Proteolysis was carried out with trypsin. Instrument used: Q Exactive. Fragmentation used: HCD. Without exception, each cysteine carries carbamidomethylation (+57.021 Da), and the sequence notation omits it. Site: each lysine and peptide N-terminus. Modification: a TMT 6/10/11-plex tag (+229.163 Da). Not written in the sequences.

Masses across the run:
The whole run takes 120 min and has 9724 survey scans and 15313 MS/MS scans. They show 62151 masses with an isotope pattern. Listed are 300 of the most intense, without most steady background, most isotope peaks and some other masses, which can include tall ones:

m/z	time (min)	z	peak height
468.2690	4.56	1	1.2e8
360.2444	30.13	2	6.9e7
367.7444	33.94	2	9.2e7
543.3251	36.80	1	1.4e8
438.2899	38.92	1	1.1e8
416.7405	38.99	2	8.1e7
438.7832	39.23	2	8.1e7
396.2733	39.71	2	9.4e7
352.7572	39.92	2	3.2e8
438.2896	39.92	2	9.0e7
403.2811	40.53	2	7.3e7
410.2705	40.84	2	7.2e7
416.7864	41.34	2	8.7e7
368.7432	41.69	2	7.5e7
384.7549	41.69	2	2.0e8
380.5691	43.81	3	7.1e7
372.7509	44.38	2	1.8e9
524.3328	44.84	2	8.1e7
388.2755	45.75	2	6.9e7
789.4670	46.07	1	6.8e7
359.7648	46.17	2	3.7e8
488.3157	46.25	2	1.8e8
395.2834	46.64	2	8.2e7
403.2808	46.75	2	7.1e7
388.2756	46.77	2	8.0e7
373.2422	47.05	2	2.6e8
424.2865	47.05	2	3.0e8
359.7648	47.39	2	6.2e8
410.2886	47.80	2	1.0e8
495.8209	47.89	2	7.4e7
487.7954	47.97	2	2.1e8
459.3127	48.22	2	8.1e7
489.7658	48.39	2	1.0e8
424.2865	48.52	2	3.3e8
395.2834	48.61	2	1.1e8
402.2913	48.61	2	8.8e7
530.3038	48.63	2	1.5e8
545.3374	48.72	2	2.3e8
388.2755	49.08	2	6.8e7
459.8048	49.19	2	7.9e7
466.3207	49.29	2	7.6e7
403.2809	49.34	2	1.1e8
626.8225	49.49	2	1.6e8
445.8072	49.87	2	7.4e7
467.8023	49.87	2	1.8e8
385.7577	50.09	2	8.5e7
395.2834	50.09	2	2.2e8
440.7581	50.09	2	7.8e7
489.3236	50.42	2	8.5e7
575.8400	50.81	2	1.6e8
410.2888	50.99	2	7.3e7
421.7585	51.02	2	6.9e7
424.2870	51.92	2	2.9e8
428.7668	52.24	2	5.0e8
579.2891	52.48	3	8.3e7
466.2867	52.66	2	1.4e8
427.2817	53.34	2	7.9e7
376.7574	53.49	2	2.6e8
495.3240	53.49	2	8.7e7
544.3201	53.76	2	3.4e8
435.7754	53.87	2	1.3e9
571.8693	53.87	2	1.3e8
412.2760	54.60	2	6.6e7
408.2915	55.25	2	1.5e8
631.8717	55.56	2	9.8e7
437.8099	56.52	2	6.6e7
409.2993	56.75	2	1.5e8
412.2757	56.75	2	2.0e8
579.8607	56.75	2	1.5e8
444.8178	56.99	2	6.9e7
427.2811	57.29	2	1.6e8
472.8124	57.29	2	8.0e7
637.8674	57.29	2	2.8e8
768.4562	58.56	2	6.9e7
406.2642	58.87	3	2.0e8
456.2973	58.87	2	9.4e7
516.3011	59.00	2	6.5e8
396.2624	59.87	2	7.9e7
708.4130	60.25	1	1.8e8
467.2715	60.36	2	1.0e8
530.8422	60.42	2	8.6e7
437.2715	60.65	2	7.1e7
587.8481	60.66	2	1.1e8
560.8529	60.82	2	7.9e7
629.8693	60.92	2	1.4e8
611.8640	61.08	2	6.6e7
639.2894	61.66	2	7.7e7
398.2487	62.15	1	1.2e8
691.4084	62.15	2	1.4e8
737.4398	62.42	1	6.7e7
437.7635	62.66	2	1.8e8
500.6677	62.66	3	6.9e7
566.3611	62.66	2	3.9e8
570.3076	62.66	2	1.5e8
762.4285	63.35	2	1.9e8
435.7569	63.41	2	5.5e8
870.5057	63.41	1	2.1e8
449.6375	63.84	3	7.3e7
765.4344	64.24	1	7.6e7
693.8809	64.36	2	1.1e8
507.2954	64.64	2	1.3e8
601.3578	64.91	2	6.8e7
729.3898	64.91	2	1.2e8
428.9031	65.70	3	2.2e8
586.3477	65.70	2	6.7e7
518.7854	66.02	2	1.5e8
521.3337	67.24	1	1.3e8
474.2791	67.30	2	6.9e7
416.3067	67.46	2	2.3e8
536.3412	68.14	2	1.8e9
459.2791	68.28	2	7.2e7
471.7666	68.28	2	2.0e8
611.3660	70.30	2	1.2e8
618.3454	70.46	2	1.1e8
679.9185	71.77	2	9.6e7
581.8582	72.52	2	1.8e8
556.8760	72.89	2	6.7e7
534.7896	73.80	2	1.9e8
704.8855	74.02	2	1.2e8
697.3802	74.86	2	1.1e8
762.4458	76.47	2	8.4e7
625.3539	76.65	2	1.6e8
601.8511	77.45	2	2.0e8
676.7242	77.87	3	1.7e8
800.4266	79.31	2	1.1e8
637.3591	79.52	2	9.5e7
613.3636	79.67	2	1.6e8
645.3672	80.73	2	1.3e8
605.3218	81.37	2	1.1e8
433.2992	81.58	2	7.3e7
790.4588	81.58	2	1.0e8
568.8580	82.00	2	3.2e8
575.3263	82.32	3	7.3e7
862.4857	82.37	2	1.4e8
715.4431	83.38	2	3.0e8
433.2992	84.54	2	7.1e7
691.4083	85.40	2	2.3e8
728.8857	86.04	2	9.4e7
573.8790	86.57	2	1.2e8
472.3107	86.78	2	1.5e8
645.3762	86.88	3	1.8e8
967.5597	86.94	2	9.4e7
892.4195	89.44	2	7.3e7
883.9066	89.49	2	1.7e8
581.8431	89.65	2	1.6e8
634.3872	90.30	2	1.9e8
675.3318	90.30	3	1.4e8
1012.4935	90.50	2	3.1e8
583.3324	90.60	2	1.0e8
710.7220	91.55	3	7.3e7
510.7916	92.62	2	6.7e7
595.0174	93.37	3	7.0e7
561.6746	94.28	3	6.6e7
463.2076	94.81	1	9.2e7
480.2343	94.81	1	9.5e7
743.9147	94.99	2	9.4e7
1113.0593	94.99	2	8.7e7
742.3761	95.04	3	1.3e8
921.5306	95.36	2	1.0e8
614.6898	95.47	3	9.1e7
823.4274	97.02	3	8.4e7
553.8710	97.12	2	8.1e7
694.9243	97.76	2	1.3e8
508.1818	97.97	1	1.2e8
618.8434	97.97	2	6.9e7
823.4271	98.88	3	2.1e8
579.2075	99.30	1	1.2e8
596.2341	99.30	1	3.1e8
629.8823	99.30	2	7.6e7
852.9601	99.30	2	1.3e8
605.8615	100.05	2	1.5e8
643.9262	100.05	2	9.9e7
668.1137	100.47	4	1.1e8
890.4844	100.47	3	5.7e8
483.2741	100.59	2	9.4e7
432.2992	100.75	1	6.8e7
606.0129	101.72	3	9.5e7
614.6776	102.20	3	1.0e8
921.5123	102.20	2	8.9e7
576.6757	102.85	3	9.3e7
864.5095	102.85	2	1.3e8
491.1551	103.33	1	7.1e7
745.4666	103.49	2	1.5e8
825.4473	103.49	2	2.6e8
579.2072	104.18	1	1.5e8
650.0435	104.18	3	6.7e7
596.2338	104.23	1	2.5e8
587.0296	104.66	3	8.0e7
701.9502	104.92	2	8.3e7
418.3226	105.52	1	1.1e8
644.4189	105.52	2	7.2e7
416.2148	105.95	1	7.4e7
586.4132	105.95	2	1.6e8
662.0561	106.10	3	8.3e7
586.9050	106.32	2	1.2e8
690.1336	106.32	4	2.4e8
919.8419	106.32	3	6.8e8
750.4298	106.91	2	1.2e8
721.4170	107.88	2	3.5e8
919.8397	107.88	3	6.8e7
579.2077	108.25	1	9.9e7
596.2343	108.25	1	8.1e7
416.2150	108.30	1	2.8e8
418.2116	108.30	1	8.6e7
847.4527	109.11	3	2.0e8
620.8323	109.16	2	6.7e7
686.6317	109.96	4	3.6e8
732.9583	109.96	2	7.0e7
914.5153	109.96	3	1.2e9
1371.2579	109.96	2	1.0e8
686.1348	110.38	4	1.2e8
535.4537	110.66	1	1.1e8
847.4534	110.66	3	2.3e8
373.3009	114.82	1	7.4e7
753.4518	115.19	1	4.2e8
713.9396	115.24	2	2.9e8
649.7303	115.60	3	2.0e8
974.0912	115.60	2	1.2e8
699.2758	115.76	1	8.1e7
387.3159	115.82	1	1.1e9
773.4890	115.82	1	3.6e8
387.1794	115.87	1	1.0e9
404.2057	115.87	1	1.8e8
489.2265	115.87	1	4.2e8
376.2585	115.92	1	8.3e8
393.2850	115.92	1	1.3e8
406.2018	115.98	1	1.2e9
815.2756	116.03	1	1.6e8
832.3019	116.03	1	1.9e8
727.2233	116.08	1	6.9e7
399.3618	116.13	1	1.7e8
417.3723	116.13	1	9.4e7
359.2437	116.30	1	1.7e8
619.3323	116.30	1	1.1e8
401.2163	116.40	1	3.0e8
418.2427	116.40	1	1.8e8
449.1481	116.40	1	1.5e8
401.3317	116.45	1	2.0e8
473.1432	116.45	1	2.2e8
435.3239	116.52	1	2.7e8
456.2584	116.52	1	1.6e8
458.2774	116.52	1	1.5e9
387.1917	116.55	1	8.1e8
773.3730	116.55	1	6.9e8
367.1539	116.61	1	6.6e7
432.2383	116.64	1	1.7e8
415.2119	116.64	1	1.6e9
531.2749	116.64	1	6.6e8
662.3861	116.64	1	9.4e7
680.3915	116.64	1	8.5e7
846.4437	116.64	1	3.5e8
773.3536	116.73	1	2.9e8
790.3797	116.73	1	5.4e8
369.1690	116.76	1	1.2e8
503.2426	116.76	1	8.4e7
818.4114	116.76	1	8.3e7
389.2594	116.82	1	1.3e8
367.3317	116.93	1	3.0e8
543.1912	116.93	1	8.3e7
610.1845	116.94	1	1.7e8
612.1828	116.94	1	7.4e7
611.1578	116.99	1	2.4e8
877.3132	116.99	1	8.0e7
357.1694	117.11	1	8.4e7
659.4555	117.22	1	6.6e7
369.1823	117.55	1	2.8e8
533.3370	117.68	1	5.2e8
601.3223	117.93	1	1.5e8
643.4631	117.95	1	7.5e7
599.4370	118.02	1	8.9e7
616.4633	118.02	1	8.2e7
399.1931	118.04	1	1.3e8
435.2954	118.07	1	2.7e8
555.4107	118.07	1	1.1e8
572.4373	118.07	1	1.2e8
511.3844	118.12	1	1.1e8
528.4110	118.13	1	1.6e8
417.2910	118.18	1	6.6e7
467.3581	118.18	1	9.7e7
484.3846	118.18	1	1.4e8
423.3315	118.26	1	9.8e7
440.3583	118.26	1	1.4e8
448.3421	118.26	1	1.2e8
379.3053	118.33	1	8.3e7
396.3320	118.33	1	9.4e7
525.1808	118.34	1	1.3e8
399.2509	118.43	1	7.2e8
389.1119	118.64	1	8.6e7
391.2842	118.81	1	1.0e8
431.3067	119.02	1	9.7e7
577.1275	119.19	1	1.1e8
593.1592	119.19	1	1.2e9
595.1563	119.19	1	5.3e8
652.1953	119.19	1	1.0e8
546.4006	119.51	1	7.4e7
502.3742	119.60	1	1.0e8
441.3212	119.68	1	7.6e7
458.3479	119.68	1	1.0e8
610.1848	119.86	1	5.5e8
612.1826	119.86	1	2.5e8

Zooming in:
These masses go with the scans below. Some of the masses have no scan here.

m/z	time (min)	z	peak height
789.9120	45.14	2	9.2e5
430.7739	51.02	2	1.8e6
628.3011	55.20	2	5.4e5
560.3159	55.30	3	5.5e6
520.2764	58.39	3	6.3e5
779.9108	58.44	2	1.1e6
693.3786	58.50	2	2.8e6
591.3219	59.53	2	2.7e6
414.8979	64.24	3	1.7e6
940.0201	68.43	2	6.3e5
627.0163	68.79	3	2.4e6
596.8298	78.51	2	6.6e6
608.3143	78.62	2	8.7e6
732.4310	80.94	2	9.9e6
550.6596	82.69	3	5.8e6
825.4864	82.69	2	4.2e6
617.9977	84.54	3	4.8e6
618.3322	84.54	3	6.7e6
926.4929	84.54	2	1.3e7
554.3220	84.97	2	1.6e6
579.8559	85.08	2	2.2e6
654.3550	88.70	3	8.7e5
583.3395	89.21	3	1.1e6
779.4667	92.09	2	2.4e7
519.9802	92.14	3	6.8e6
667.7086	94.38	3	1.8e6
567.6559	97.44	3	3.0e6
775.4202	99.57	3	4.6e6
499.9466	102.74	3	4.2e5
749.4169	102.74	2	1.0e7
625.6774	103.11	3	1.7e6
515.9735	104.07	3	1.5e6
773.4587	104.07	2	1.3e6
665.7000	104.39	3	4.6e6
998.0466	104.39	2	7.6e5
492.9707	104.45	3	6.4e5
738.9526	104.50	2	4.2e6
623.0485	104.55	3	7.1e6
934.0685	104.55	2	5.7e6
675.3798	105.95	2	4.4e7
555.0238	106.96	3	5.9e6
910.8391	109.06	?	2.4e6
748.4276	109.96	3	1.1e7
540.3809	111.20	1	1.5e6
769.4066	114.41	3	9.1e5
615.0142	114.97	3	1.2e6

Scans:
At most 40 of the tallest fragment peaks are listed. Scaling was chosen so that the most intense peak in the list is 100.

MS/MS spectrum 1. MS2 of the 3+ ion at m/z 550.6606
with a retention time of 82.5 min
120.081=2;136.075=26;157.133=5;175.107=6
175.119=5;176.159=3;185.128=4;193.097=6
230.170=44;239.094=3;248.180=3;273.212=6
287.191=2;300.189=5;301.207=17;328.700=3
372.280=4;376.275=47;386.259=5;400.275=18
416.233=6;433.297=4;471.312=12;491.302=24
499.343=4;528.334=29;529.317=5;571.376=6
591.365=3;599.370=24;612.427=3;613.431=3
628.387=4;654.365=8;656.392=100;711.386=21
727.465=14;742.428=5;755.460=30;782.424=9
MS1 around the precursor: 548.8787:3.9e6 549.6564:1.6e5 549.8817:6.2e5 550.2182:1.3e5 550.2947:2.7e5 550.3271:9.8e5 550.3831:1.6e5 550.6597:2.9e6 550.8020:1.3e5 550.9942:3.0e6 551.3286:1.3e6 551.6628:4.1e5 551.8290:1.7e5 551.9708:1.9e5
Fragment assignments:
ion	m/z
immonium Y	136.075
internal LA-CO	157.133
internal LA	185.128
whole tag	230.170
a1	273.212
b1	301.207
a2	372.280
y1	376.275
b2	400.275
b3	471.312
y2	491.302
b4	528.334
a5	571.376
b5	599.370
y3	654.365
b6	656.392
y4	711.386
a7	727.465
b7	755.460
y5	782.424
Best candidate: AVAGAGVLAGYDK (confident, 99%)

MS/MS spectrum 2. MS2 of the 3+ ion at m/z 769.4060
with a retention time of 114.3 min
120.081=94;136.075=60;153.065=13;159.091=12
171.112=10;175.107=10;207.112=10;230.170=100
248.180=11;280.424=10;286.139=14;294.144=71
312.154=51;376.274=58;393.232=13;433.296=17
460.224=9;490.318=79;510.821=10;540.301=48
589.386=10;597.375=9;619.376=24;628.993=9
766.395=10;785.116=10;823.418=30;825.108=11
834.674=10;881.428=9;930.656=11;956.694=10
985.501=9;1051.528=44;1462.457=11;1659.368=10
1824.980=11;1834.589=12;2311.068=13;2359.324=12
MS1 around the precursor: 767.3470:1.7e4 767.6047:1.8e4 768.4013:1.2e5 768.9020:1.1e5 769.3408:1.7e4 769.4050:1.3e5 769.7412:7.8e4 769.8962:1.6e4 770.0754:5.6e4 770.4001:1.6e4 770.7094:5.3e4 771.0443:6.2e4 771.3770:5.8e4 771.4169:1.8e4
Fragment assignments:
ion	m/z
immonium F	120.081
immonium Y	136.075
internal GI	171.112
whole tag	230.170
internal GID	286.139
y1	376.274
b1	393.232
y2	433.296
y3	490.318
b2	540.301
y4	589.386
b4	766.395
b5	823.418
b7	1051.528
Best candidate: YFPEGIDIYFENVGGK (confident, 99%)

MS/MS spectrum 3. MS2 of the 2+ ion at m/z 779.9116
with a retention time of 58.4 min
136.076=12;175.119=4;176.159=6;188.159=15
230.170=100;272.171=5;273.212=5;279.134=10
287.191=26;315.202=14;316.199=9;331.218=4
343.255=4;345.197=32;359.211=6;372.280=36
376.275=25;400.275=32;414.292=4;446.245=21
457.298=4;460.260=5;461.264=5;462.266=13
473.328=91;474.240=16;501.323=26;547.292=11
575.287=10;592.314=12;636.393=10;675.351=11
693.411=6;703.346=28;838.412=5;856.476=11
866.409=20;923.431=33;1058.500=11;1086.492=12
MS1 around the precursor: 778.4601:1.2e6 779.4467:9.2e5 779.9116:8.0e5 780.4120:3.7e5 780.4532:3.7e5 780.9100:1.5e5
Fragment assignments:
ion	m/z
immonium Y	136.076
whole tag	230.170
b1	345.197
y1	376.275
a2	446.245
y2	473.328
b2	474.240
a3	547.292
b3	575.287
y3	636.393
a4	675.351
y4	693.411
b4	703.346
a5	838.412
y5	856.476
b5	866.409
b6	923.431
a7	1058.500
b7	1086.492
Best candidate: DETQYGYPK (confident, 99%)

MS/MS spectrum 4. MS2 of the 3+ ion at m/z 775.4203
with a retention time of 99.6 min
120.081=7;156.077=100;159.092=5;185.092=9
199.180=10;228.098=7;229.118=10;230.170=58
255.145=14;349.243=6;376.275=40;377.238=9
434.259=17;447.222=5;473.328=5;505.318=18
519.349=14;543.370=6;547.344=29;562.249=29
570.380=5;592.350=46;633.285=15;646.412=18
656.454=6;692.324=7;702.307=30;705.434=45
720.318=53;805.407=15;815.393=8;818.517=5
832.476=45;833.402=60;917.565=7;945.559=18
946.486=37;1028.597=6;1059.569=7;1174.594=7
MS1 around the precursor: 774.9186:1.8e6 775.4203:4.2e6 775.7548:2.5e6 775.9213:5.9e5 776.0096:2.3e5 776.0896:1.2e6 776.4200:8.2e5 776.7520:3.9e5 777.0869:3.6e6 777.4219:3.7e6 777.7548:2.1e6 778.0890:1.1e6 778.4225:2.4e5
Fragment assignments:
ion	m/z
internal LD	229.118
whole tag	230.170
y1	376.275
b2	447.222
y2	505.318
b3	562.249
y3	592.350
b4	633.285
a5	692.324
b5-H2O	702.307
y4	705.434
b5	720.318
a6	805.407
b6-H2O	815.393
y5	818.517
b6	833.402
b7	946.486
b8	1059.569
b9	1174.594
Best candidate: GCDASILLDSSGTIISEK (confident, 99%)

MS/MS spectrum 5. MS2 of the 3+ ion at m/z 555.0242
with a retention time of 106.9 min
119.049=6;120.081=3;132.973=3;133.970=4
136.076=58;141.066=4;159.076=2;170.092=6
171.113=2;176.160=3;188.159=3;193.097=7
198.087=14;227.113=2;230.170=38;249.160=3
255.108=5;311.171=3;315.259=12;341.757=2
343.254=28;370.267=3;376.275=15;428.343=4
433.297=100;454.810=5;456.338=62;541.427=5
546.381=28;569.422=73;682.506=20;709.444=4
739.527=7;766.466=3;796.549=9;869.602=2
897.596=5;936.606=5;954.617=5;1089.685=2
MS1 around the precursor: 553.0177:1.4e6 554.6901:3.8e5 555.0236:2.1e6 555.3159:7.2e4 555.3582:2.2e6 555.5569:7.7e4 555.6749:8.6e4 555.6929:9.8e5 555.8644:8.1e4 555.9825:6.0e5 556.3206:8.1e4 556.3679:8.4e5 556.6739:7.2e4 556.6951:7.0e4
Fragment assignments:
ion	m/z
immonium Y	136.076
internal GT-H2O	141.066
internal GT	159.076
internal IG	171.113
whole tag	230.170
a1	315.259
b1	343.254
y1	376.275
a2	428.343
y2	433.297
b2	456.338
a3	541.427
y3	546.381
b3	569.422
b4	682.506
y4	709.444
b5	739.527
y5	766.466
b6	796.549
a7	869.602
b7	897.596
b8-H2O	936.606
b8	954.617
Best candidate: ILLIGGTGYIGK (likely, 75%); none of these (unlikely, 25%)

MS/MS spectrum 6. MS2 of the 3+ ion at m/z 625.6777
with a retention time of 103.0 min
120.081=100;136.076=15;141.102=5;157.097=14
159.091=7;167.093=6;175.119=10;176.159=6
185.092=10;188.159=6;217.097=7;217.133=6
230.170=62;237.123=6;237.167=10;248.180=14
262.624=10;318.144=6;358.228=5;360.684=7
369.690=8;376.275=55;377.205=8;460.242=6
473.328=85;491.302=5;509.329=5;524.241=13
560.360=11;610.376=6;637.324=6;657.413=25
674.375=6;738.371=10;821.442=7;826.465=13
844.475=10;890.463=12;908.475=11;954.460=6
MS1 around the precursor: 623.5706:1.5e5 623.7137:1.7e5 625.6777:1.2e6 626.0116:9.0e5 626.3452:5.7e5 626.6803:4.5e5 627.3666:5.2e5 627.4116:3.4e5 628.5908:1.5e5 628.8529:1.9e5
Fragment assignments:
ion	m/z
immonium F	120.081
internal PS-CO	157.097
internal PS	185.092
whole tag	230.170
y2^2	237.167
y1	376.275
b1	377.205
b2-CH4SO	460.242
y2	473.328
b2	524.241
y3	560.360
b3	637.324
y4	657.413
b4-CH4SO	674.375
b4	738.371
b5-CH4SO	821.442
b6-CH4SO	908.475
b6-H2O	954.460
Best candidate: M(ox)M(ox)LTFSVFPSPK (confident, 99%)

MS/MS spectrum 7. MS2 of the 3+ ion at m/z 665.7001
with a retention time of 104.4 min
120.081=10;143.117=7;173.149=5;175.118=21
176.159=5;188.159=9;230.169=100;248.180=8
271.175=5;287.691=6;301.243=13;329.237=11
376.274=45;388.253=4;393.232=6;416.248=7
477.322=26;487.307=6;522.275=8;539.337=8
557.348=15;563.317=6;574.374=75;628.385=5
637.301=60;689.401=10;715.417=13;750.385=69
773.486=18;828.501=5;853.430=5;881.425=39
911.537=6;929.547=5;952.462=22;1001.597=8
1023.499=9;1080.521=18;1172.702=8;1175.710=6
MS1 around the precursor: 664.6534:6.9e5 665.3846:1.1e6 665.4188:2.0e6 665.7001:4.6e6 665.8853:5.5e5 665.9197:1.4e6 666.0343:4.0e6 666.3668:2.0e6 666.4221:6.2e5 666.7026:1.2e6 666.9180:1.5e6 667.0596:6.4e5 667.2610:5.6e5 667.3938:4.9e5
Fragment assignments:
ion	m/z
whole tag	230.169
y3^2	287.691
y1	376.274
b1	393.232
y2	477.322
b2	522.275
y3-NH3	557.348
y3	574.374
b3	637.301
y4	689.401
b4	750.385
a5	853.430
b5	881.425
b6	952.462
b7	1023.499
b8	1080.521
Best candidate: YEDLMAAGIIDPTK (confident, 99%)

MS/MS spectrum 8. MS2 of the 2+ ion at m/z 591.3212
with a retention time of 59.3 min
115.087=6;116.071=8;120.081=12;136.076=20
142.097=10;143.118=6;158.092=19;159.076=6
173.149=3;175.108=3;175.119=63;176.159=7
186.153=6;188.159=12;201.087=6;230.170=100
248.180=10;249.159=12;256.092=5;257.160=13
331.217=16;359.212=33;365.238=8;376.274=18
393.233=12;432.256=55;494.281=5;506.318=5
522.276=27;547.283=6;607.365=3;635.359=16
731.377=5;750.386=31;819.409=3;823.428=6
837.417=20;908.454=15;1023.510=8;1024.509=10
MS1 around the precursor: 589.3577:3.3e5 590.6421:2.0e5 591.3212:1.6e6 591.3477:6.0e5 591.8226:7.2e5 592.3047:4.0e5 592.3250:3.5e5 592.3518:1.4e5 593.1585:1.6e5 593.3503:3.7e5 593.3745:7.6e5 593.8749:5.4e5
Fragment assignments:
ion	m/z
immonium Y	136.076
y1-NH3	158.092
internal SA	159.076
y1	175.119
whole tag	230.170
y2-NH3	257.160
a1	331.217
b1	359.212
y4	432.256
a2	494.281
b2	522.276
y5	547.283
a3	607.365
b3	635.359
b4	750.386
b5-H2O	819.409
y7	823.428
b5	837.417
b6	908.454
Best candidate: EYIDSAVR (confident, 99%)

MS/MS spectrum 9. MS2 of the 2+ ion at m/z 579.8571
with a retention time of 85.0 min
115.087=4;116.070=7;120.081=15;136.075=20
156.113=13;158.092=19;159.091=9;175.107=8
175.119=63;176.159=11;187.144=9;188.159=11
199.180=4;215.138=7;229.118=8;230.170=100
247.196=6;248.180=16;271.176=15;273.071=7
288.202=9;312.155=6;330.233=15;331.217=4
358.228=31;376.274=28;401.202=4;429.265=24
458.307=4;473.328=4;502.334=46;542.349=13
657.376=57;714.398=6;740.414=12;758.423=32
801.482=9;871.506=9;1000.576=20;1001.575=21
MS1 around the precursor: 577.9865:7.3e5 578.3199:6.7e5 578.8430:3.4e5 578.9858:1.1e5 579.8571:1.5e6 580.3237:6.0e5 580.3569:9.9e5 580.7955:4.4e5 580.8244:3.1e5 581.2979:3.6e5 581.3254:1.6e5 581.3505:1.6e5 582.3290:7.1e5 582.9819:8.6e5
Fragment assignments:
ion	m/z
y1-NH3	158.092
y1	175.119
internal TL-CO	187.144
internal TL	215.138
internal LD	229.118
whole tag	230.170
y2-NH3	271.176
y2	288.202
a1	330.233
b1	358.228
internal ALDT	401.202
b2	429.265
y4	502.334
b3	542.349
b4	657.376
b5-H2O	740.414
b5	758.423
y7	801.482
b6	871.506
Best candidate: QALDTLIR (probable, 95%)

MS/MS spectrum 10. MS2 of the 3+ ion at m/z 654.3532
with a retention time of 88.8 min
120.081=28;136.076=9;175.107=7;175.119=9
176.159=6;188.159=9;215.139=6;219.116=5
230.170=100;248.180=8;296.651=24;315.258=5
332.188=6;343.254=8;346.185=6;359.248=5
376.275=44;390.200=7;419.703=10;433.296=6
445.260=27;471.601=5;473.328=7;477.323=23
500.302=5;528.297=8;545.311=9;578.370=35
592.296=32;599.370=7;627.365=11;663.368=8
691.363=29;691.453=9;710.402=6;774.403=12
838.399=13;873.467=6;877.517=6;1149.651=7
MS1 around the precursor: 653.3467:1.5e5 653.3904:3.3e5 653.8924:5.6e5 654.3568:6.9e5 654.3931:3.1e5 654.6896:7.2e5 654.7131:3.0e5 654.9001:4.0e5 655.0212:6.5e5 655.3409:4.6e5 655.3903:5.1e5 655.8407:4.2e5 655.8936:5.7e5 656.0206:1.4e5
Fragment assignments:
ion	m/z
immonium F	120.081
internal IT	215.139
whole tag	230.170
y1-NH3	359.248
y1	376.275
b2	445.260
y2	477.323
b3-CH4SO	528.297
y3	578.370
b3	592.296
b4-CH4SO	627.365
a4	663.368
b4	691.363
y4	691.453
b5-CH4SO	774.403
b5	838.399
b6-CH4SO	873.467
y6	877.517
Best candidate: TNM(ox)VM(ox)VFGEITTK (confident, 99%)

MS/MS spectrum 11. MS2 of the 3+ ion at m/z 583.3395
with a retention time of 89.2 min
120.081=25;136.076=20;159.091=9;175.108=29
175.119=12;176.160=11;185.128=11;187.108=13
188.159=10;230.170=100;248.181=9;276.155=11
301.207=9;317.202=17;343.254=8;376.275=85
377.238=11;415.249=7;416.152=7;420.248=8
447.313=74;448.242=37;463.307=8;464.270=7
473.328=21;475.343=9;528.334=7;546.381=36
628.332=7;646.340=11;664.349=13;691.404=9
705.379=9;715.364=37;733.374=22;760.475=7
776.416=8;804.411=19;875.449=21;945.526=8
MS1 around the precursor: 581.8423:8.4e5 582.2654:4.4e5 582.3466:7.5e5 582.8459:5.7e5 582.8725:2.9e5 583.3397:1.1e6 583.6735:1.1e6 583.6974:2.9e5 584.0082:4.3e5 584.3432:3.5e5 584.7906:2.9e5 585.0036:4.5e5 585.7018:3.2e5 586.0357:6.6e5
Fragment assignments:
ion	m/z
internal AL	185.128
whole tag	230.170
b1	317.202
y1	376.275
a2	420.248
y2	447.313
b2	448.242
y3	546.381
b4-H2O	628.332
b4	646.340
a5	705.379
b5-H2O	715.364
b5	733.374
y5	760.475
a6	776.416
b6	804.411
b7	875.449
Best candidate: SMPTSAALDVVAK (confident, 99%)

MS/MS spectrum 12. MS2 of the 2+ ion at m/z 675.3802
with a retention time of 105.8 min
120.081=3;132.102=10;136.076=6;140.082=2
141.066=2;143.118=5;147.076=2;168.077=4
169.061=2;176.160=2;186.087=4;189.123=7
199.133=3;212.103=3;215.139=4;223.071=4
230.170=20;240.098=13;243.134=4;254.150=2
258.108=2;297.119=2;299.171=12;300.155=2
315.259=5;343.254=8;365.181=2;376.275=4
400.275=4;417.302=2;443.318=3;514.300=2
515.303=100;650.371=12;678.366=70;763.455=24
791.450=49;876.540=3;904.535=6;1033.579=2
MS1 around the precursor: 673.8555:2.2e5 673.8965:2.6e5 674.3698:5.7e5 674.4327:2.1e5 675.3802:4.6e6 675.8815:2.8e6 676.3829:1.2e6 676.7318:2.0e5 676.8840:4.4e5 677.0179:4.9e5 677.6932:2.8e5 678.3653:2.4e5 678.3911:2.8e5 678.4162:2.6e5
Fragment assignments:
ion	m/z
y1	132.102
immonium Y	136.076
internal QG	186.087
y2	189.123
internal LE-CO	215.139
whole tag	230.170
internal EQ-H2O	240.098
internal LE	243.134
internal EQ	258.108
y3-H2O	299.171
y3-NH3	300.155
a1	315.259
b1	343.254
b2	400.275
b3	515.303
a4	650.371
b4	678.366
a5	763.455
b5	791.450
a6	876.540
b6	904.535
b7	1033.579
Best candidate: LGDYLLEQGL (probable, 95%)

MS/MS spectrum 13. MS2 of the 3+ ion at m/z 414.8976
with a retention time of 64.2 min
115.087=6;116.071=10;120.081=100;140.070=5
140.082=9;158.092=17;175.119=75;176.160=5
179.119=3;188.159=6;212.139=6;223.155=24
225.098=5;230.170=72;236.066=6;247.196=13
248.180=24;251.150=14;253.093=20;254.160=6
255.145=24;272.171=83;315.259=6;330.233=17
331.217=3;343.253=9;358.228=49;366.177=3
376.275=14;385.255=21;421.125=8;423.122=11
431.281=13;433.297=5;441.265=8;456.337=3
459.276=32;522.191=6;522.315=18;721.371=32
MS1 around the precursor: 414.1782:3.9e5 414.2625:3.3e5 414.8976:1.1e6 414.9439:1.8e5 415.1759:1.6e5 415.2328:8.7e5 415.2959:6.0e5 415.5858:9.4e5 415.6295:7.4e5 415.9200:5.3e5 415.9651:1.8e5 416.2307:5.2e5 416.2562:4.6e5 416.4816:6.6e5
Fragment assignments:
ion	m/z
immonium F	120.081
y1-NH3	158.092
y1	175.119
internal HI-CO	223.155
internal DH-CO	225.098
whole tag	230.170
internal HI	251.150
internal DH	253.093
y2-H2O	254.160
y2-NH3	255.145
y2	272.171
a1	330.233
b1	358.228
internal DHI	366.177
y3	385.255
a2	431.281
b2-H2O	441.265
b2	459.276
y4	522.315
b4	721.371
Best candidate: QTFDHIPR (confident, 99%)

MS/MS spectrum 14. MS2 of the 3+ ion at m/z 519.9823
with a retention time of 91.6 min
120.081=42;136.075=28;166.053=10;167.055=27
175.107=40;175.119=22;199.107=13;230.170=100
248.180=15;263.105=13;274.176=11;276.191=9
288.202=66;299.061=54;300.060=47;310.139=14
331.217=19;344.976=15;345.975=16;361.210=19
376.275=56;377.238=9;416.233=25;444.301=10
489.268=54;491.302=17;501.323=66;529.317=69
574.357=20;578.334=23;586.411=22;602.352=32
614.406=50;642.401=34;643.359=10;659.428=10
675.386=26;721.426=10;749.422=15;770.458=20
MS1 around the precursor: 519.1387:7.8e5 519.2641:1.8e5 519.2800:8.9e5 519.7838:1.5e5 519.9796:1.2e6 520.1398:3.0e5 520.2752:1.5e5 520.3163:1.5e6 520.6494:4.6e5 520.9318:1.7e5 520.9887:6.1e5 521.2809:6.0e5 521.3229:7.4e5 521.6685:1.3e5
Fragment assignments:
ion	m/z
y1	175.119
whole tag	230.170
y2	288.202
internal PPD	310.139
b1	331.217
b2	444.301
b3	501.323
a4	586.411
b4	614.406
Best candidate: TIGIIHPPPDIR (confident, 99%)

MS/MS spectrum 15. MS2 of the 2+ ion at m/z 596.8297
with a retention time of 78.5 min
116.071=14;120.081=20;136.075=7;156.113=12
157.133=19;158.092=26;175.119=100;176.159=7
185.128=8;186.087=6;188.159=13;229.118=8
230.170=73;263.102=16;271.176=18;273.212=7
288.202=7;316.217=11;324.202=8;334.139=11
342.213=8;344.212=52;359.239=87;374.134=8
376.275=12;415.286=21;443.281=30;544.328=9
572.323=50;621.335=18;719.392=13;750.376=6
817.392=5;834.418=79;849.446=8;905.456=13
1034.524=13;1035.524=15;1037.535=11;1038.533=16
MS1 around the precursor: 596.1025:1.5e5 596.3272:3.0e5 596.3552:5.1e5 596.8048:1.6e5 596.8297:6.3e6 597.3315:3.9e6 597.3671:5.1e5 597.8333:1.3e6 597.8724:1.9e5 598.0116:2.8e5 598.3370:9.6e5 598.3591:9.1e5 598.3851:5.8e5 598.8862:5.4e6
Fragment assignments:
ion	m/z
immonium F	120.081
internal AL-CO	157.133
y1-NH3	158.092
y1	175.119
internal AL	185.128
internal VE	229.118
whole tag	230.170
internal FD	263.102
y2-NH3	271.176
y2	288.202
a1	316.217
internal FDA	334.139
y3-NH3	342.213
b1	344.212
y3	359.239
a2	415.286
b2	443.281
a3	544.328
b3	572.323
y5	621.335
b4	719.392
y6	750.376
b5-NH3	817.392
b5	834.418
y7	849.446
b6	905.456
Best candidate: NVEFDALR (confident, 99%)

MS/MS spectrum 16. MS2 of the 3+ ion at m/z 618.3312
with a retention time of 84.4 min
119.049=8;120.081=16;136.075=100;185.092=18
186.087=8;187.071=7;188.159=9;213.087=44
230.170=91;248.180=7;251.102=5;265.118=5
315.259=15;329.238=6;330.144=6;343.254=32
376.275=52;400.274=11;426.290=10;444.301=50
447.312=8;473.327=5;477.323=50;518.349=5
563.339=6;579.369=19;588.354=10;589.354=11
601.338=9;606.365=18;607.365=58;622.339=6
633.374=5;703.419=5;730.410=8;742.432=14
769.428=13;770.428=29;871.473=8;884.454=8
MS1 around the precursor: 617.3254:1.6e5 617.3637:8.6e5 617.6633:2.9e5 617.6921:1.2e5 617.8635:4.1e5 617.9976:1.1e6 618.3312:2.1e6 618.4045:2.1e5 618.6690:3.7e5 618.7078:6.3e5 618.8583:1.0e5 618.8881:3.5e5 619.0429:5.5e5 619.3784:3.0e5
Fragment assignments:
ion	m/z
immonium Y	136.075
internal PD-CO	185.092
internal PD	213.087
whole tag	230.170
internal TY	265.118
a1	315.259
b1	343.254
y1	376.275
b2-H2O	426.290
b2	444.301
y2	477.323
a3	579.369
y3-H2O	588.354
b3-H2O	589.354
y3	606.365
b3	607.365
a4	742.432
y4	769.428
b4	770.428
b5	871.473
y5	884.454
Best candidate: LTYYTPDYETK picked at isotope +1 (confident, 99%)

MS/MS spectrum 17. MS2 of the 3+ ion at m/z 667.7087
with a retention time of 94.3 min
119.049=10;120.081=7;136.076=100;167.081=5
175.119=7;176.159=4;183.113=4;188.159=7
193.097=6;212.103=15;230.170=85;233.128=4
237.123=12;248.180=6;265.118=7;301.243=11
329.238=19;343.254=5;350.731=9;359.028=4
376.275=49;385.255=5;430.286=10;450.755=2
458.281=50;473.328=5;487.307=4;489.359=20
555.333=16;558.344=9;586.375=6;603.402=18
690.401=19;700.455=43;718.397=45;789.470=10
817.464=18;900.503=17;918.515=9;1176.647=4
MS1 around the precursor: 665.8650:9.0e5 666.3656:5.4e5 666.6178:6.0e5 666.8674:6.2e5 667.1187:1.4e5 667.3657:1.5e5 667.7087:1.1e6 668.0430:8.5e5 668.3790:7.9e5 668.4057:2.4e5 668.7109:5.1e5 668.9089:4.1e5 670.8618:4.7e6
Fragment assignments:
ion	m/z
immonium Y	136.076
internal PN	212.103
whole tag	230.170
internal TY-CO	237.123
internal TY	265.118
a1	301.243
b1	329.238
y4^2	350.731
y1	376.275
a2	430.286
b2	458.281
y2	489.359
b3	555.333
y3-NH3	586.375
y3	603.402
a4	690.401
y4	700.455
b4	718.397
a5	789.470
b5	817.464
b6-H2O	900.503
b6	918.515
Best candidate: VEPYVTYGYPNLK (confident, 99%)

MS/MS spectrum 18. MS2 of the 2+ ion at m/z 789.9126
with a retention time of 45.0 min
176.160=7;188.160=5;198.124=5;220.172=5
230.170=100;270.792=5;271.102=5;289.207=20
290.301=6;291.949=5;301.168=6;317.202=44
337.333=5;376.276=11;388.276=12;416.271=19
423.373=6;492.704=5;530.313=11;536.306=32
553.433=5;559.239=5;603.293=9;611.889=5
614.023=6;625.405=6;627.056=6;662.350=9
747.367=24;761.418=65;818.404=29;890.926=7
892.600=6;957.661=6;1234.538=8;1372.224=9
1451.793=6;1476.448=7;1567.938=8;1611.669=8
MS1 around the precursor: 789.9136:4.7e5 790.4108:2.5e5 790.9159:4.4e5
Fragment assignments: none
Best candidate: no peptide assigned

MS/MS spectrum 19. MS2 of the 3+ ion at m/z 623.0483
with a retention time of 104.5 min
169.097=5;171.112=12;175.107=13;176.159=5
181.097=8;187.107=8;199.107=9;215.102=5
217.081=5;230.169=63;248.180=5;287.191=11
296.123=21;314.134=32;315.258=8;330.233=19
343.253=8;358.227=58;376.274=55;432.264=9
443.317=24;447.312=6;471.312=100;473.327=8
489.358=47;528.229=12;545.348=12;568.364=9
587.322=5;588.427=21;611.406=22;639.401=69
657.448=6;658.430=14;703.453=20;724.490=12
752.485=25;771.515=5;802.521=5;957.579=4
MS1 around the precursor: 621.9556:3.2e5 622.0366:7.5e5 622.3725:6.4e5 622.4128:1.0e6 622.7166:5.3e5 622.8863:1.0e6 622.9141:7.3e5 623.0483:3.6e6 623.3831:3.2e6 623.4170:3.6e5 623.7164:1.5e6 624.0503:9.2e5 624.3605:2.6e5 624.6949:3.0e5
Fragment assignments:
ion	m/z
whole tag	230.169
a1	330.233
b1	358.227
y1	376.274
a2	443.317
y2	447.312
b2	471.312
b3	568.364
y4	657.448
Best candidate: QLPNFPRQPLAK (confident, 99%)

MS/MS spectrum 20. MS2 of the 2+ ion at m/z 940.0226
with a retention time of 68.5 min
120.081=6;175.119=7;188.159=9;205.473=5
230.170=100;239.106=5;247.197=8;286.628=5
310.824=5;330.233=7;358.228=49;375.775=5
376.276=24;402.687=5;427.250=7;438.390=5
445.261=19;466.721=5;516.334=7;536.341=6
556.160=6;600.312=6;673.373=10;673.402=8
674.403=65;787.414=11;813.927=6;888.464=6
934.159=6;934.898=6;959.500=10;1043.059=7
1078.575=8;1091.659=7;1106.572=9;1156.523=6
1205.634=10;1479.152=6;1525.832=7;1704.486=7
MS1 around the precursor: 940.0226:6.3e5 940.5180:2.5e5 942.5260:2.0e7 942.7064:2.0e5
Fragment assignments:
ion	m/z
immonium F	120.081
whole tag	230.170
a1	330.233
b1	358.228
y1	376.276
b2-H2O	427.250
b2	445.261
a3	516.334
b4	673.373
y4	674.403
b6	787.414
b7	888.464
b8	959.500
a9	1078.575
b9	1106.572
b10	1205.634
Best candidate: QSVEGGTAFVPSNK (confident, 99%)

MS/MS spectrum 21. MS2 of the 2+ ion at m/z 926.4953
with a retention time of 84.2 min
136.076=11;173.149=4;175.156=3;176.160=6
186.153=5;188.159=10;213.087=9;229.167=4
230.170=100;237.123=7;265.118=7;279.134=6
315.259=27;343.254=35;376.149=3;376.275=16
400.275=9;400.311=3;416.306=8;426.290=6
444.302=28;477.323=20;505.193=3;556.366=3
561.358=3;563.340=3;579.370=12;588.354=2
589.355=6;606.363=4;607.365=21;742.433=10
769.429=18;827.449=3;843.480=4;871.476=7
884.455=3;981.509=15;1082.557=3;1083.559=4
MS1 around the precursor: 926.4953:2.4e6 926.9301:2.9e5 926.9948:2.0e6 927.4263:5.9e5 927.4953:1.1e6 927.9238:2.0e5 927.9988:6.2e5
Fragment assignments:
ion	m/z
immonium Y	136.076
internal PD	213.087
whole tag	230.170
internal TY-CO	237.123
internal TY	265.118
a1	315.259
b1	343.254
internal PDY	376.149
y1	376.275
a2	416.306
b2-H2O	426.290
b2	444.302
y2	477.323
internal PDYE	505.193
a3	579.370
y3-H2O	588.354
b3-H2O	589.355
y3	606.363
b3	607.365
y4	769.429
a5	843.480
b5	871.476
y5	884.455
y6	981.509
y7	1082.557
b7	1083.559
Best candidate: LTYYTPDYETK (confident, 99%)

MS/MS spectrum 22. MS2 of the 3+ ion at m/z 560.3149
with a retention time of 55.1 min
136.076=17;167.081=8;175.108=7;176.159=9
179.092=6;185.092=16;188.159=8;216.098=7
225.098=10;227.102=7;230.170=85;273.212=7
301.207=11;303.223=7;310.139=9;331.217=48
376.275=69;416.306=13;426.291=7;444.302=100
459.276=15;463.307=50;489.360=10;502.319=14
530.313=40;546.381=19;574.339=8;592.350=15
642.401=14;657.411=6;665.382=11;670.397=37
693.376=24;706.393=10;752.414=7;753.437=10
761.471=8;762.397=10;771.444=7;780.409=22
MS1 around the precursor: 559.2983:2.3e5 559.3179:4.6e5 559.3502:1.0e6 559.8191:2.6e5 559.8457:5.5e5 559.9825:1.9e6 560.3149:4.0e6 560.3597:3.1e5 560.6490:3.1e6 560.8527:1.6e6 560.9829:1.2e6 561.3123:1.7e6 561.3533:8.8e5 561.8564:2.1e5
Fragment assignments:
ion	m/z
immonium Y	136.076
whole tag	230.170
a1	273.212
b1	301.207
y1	376.275
b3	459.276
y2	489.360
a4	502.319
b4	530.313
y3	546.381
y4-NH3	657.411
a5	665.382
b5	693.376
a6	752.414
y5	761.471
b6-H2O	762.397
b6	780.409
Best candidate: ATGAYSHSQGIK picked at isotope +1 (confident, 99%)

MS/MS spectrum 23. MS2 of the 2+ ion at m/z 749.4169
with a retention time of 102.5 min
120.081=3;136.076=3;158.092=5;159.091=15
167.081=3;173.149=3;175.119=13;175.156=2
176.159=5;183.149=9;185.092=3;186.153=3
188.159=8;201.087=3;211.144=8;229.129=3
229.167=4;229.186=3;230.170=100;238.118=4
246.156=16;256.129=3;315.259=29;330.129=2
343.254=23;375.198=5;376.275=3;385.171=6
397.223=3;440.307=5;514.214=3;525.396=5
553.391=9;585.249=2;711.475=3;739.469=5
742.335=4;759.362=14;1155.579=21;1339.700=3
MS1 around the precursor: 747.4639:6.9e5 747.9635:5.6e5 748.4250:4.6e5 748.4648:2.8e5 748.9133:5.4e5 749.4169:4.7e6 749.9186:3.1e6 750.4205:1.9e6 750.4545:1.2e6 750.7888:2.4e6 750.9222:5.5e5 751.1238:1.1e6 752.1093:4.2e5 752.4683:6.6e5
Fragment assignments:
ion	m/z
y1-NH3	158.092
immonium W	159.091
internal PS-H2O	167.081
y1	175.119
internal PL-CO	183.149
internal PS	185.092
internal EA	201.087
internal PL	211.144
y2-NH3	229.129
whole tag	230.170
y2	246.156
a1	315.259
internal EEA	330.129
b1	343.254
internal PLW	397.223
b2	440.307
internal PSEEA	514.214
a3	525.396
b3	553.391
internal PSEEAA	585.249
a4	711.475
b4	739.469
y7-NH3	742.335
y7	759.362
y10	1155.579
Best candidate: LPLWPSEEAAR (confident, 98%)

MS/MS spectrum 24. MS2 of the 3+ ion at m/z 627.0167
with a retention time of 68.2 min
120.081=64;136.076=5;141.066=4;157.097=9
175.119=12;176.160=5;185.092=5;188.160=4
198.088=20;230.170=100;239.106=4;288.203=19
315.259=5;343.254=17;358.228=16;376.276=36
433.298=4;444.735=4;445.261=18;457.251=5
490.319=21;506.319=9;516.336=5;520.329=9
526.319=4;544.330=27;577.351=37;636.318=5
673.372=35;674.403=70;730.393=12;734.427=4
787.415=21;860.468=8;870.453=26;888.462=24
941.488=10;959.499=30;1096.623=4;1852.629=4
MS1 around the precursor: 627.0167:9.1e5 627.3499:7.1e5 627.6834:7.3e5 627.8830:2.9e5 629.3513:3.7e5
Same neutral mass as scan 20, in a different charge state and at about the same time. The peaks in common include that scan's b1, b2, b4, b6, b7, b8, y1 and y4.
Fragment assignments:
ion	m/z
immonium F	120.081
internal PS-CO	157.097
internal PS	185.092
whole tag	230.170
b1	358.228
y1	376.276
b2	445.261
y2	490.319
a3	516.336
b3-H2O	526.319
b3	544.330
y3	577.351
b4	673.372
y4	674.403
b5	730.393
b6	787.415
a7	860.468
b7-H2O	870.453
b7	888.462
b8-H2O	941.488
b8	959.499
Best candidate: QSVEGGTAFVPSNK (confident, 99%)

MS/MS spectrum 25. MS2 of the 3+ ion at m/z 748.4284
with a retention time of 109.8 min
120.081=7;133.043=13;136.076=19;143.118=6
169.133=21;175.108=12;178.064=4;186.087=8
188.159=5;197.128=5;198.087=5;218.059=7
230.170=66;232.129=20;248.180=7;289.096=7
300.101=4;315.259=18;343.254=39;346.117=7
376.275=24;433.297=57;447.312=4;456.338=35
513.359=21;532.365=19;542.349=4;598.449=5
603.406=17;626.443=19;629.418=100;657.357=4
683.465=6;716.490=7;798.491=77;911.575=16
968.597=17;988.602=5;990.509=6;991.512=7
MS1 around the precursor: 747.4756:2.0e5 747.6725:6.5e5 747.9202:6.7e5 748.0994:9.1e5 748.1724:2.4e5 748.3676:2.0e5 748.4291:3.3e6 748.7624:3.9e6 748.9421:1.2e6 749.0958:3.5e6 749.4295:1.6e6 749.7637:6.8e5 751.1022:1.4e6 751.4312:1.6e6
Fragment assignments:
ion	m/z
immonium C(cam)	133.043
internal PV-CO	169.133
internal QG	186.087
internal PV	197.128
internal GC	218.059
whole tag	230.170
internal CQ	289.096
a1	315.259
b1	343.254
internal GCQ	346.117
y1	376.275
y2	433.297
b2	456.338
b3	513.359
y3	532.365
a4	598.449
b4	626.443
y4	629.418
b5	683.465
b6	798.491
b7	911.575
b8	968.597
Best candidate: ILGLGDLGCQGMGIPVGK (confident, 99%)

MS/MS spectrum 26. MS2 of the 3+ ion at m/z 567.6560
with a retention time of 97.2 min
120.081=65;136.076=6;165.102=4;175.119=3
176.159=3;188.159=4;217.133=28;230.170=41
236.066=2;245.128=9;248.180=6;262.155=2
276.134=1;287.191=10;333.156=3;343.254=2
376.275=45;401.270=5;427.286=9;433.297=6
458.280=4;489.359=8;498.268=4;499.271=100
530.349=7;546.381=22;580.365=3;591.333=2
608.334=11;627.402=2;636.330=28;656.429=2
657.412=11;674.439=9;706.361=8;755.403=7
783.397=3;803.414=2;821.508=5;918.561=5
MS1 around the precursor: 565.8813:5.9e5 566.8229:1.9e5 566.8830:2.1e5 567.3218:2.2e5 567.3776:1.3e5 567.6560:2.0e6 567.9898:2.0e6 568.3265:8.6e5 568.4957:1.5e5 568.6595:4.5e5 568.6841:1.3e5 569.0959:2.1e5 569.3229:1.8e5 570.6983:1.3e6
Fragment assignments:
ion	m/z
immonium F	120.081
internal FP-CO	217.133
whole tag	230.170
internal FP	245.128
internal FQ	276.134
b1	287.191
internal FQG	333.156
y1	376.275
y2	489.359
b3	499.271
y3	546.381
a4	608.334
b4	636.330
y4-H2O	656.429
y4-NH3	657.412
y4	674.439
a5	755.403
b5	783.397
y5	821.508
y6	918.561
Best candidate: GPDHFPFQGLK (confident, 99%)

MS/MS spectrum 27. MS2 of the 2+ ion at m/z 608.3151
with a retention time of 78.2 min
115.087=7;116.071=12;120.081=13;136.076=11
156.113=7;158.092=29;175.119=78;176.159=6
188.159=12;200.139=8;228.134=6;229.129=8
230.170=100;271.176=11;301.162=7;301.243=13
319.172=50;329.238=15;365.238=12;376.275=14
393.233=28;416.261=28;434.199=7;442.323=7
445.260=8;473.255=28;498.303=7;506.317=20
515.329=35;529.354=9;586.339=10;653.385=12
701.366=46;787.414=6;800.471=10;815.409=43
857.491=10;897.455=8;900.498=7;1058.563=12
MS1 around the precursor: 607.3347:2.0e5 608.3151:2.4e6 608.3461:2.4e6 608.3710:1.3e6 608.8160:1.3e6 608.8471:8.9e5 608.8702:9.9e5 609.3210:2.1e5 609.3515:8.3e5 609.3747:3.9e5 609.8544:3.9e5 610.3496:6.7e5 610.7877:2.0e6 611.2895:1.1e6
Fragment assignments:
ion	m/z
immonium F	120.081
immonium Y	136.076
y1-NH3	158.092
y1	175.119
whole tag	230.170
y3-H2O	301.162
y3	319.172
a1	365.238
b1	393.233
y4	434.199
b2	506.317
b3	653.385
b5	897.455
Best candidate: YLFEDGSR (confident, 99%)

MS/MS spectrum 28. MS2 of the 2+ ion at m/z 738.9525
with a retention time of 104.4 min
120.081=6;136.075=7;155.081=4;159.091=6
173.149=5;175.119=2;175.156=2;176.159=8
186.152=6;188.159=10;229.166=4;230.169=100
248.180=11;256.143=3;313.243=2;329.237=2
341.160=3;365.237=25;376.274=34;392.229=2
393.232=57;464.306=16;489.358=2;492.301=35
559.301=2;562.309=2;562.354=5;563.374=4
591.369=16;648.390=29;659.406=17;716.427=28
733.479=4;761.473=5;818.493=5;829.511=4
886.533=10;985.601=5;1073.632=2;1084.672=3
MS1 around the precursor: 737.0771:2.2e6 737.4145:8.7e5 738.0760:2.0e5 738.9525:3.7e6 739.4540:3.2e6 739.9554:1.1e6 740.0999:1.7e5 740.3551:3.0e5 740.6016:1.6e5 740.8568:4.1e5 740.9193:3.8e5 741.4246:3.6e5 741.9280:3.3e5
Fragment assignments:
ion	m/z
immonium Y	136.075
internal GP	155.081
immonium W	159.091
whole tag	230.169
internal GPW	341.160
a1	365.237
y1	376.274
b1	393.232
a2	464.306
b2	492.301
y2	562.354
a3	563.374
b3	591.369
b4	648.390
y3	659.406
y4	716.427
a5	733.479
b5	761.473
b6	818.493
y5	829.511
y6	886.533
y7	985.601
y8	1084.672
Best candidate: YVVGIGPWK (confident, 99%)

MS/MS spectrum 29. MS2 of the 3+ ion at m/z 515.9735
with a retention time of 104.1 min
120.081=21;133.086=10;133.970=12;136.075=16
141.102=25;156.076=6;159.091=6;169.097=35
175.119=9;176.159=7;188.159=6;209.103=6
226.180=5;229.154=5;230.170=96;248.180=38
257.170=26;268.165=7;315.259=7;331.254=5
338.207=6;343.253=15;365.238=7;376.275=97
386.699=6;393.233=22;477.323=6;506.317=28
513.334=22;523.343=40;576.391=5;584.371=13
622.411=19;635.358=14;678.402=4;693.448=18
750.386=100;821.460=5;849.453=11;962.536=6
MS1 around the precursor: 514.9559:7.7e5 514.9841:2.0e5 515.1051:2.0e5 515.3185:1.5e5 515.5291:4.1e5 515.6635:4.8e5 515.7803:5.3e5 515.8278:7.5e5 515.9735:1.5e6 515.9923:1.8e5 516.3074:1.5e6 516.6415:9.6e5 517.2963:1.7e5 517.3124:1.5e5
Fragment assignments:
ion	m/z
immonium Y	136.075
internal AH	209.103
whole tag	230.170
y2^2	257.170
a1	365.238
y1	376.275
b1	393.233
b2	506.317
y2	513.334
y3	584.371
b3	635.358
b4	750.386
a5	821.460
b5	849.453
b6	962.536
Best candidate: YLEDVIAHK (confident, 99%)

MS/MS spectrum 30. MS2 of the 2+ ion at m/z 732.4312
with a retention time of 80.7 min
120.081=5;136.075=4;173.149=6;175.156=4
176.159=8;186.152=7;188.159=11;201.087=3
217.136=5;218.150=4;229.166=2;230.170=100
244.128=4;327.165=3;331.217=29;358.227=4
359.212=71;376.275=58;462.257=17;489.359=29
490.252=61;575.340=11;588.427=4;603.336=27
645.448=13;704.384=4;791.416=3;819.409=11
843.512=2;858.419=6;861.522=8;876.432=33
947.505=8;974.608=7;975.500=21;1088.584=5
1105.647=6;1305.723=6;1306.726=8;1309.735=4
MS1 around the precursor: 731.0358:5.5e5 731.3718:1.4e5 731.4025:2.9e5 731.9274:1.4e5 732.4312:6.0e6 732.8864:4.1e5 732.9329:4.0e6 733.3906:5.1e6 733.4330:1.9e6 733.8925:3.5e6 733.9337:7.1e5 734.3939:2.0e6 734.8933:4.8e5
Fragment assignments:
ion	m/z
whole tag	230.170
internal SGV	244.128
a1	331.217
y5-NH3^2	358.227
b1	359.212
y1	376.275
a2	462.257
y2	489.359
b2	490.252
a3	575.340
y3	588.427
b3	603.336
y4	645.448
a5	791.416
b5	819.409
y6-H2O	843.512
b6-H2O	858.419
y6	861.522
b6	876.432
a7	947.505
y7	974.608
b7	975.500
b8	1088.584
y8	1105.647
Best candidate: EMIESGVIK (confident, 99%)

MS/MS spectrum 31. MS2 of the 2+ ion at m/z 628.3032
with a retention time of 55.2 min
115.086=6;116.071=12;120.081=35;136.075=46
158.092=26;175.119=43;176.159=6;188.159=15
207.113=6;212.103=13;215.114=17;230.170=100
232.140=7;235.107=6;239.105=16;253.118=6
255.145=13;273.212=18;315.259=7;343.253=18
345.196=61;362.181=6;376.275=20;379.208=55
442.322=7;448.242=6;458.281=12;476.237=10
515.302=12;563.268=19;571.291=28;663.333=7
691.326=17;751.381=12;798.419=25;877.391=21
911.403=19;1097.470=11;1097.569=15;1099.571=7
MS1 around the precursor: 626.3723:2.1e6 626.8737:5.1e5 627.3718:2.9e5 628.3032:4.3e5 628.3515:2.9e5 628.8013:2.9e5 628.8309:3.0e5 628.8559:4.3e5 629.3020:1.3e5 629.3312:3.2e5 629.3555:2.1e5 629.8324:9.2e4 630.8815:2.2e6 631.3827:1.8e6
Fragment assignments:
ion	m/z
immonium F	120.081
y1-NH3	158.092
y1	175.119
y2-NH3	215.114
whole tag	230.170
y2	232.140
y4-NH3^2	239.105
b1	345.196
y3-NH3	362.181
y3	379.208
a2	448.242
b2	476.237
b3	563.268
a4	663.333
b4	691.326
b6	877.391
y8	911.403
Best candidate: DMSQADFGR (confident, 99%)

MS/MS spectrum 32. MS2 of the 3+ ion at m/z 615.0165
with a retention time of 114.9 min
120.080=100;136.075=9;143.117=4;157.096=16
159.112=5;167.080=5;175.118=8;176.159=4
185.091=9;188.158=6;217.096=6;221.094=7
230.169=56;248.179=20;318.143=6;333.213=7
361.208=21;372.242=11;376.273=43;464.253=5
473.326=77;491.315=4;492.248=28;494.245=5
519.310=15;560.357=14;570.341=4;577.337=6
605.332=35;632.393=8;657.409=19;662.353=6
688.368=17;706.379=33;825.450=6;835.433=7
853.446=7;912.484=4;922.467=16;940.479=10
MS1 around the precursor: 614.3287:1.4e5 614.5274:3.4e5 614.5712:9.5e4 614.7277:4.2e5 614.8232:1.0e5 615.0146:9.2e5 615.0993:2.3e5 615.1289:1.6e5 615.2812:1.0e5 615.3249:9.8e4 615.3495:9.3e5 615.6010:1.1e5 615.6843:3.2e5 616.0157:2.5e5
Relative to scan 6, this peptide measures about 31.98 Da lighter. Recurring here: that scan's y1, y2, y3 and y4. Moved by the same mass: that scan's b2 to 492.248, b3 to 605.332, b4 to 706.379.
Fragment assignments:
ion	m/z
immonium F	120.080
internal PS-CO	157.096
internal PS-H2O	167.080
internal PS	185.091
whole tag	230.169
a1	333.213
b1	361.208
y1	376.273
a2	464.253
y2	473.326
b2	492.248
y3	560.357
a3	577.337
b3	605.332
y4	657.409
b4-H2O	688.368
b4	706.379
a5	825.450
b5-H2O	835.433
b5	853.446
a6	912.484
b6-H2O	922.467
b6	940.479
Best candidate: MMLTFSVFPSPK (confident, 99%)

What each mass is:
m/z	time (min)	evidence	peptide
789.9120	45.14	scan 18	unknown
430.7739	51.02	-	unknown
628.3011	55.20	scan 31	DMSQADFGR
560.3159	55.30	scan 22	ATGAYSHSQGIK picked at isotope +1
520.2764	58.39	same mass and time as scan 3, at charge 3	DETQYGYPK
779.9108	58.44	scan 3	DETQYGYPK
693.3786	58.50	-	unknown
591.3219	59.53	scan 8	EYIDSAVR
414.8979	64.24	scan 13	QTFDHIPR
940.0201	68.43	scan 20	QSVEGGTAFVPSNK
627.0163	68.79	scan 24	QSVEGGTAFVPSNK
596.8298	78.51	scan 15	NVEFDALR
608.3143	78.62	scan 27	YLFEDGSR
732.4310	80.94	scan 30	EMIESGVIK
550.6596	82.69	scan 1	AVAGAGVLAGYDK
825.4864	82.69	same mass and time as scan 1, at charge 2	AVAGAGVLAGYDK
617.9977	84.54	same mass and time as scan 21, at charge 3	LTYYTPDYETK
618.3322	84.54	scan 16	LTYYTPDYETK picked at isotope +1
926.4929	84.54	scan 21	LTYYTPDYETK
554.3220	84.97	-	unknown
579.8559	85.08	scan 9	QALDTLIR
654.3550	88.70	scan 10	TNM(ox)VM(ox)VFGEITTK
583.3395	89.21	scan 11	SMPTSAALDVVAK
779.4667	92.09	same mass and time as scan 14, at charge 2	TIGIIHPPPDIR
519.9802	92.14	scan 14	TIGIIHPPPDIR
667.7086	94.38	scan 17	VEPYVTYGYPNLK
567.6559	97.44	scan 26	GPDHFPFQGLK
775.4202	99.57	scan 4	GCDASILLDSSGTIISEK
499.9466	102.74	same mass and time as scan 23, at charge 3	LPLWPSEEAAR
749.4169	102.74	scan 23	LPLWPSEEAAR
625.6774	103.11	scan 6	M(ox)M(ox)LTFSVFPSPK
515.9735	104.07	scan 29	YLEDVIAHK
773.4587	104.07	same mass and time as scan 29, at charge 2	YLEDVIAHK
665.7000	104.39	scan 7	YEDLMAAGIIDPTK
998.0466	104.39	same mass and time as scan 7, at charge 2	YEDLMAAGIIDPTK
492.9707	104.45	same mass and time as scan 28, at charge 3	YVVGIGPWK
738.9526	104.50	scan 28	YVVGIGPWK
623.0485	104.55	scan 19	QLPNFPRQPLAK
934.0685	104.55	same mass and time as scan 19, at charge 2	QLPNFPRQPLAK
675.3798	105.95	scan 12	LGDYLLEQGL
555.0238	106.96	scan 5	ILLIGGTGYIGK (uncertain)
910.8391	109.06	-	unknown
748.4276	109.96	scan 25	ILGLGDLGCQGMGIPVGK
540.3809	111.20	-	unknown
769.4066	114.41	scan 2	YFPEGIDIYFENVGGK
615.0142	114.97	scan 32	MMLTFSVFPSPK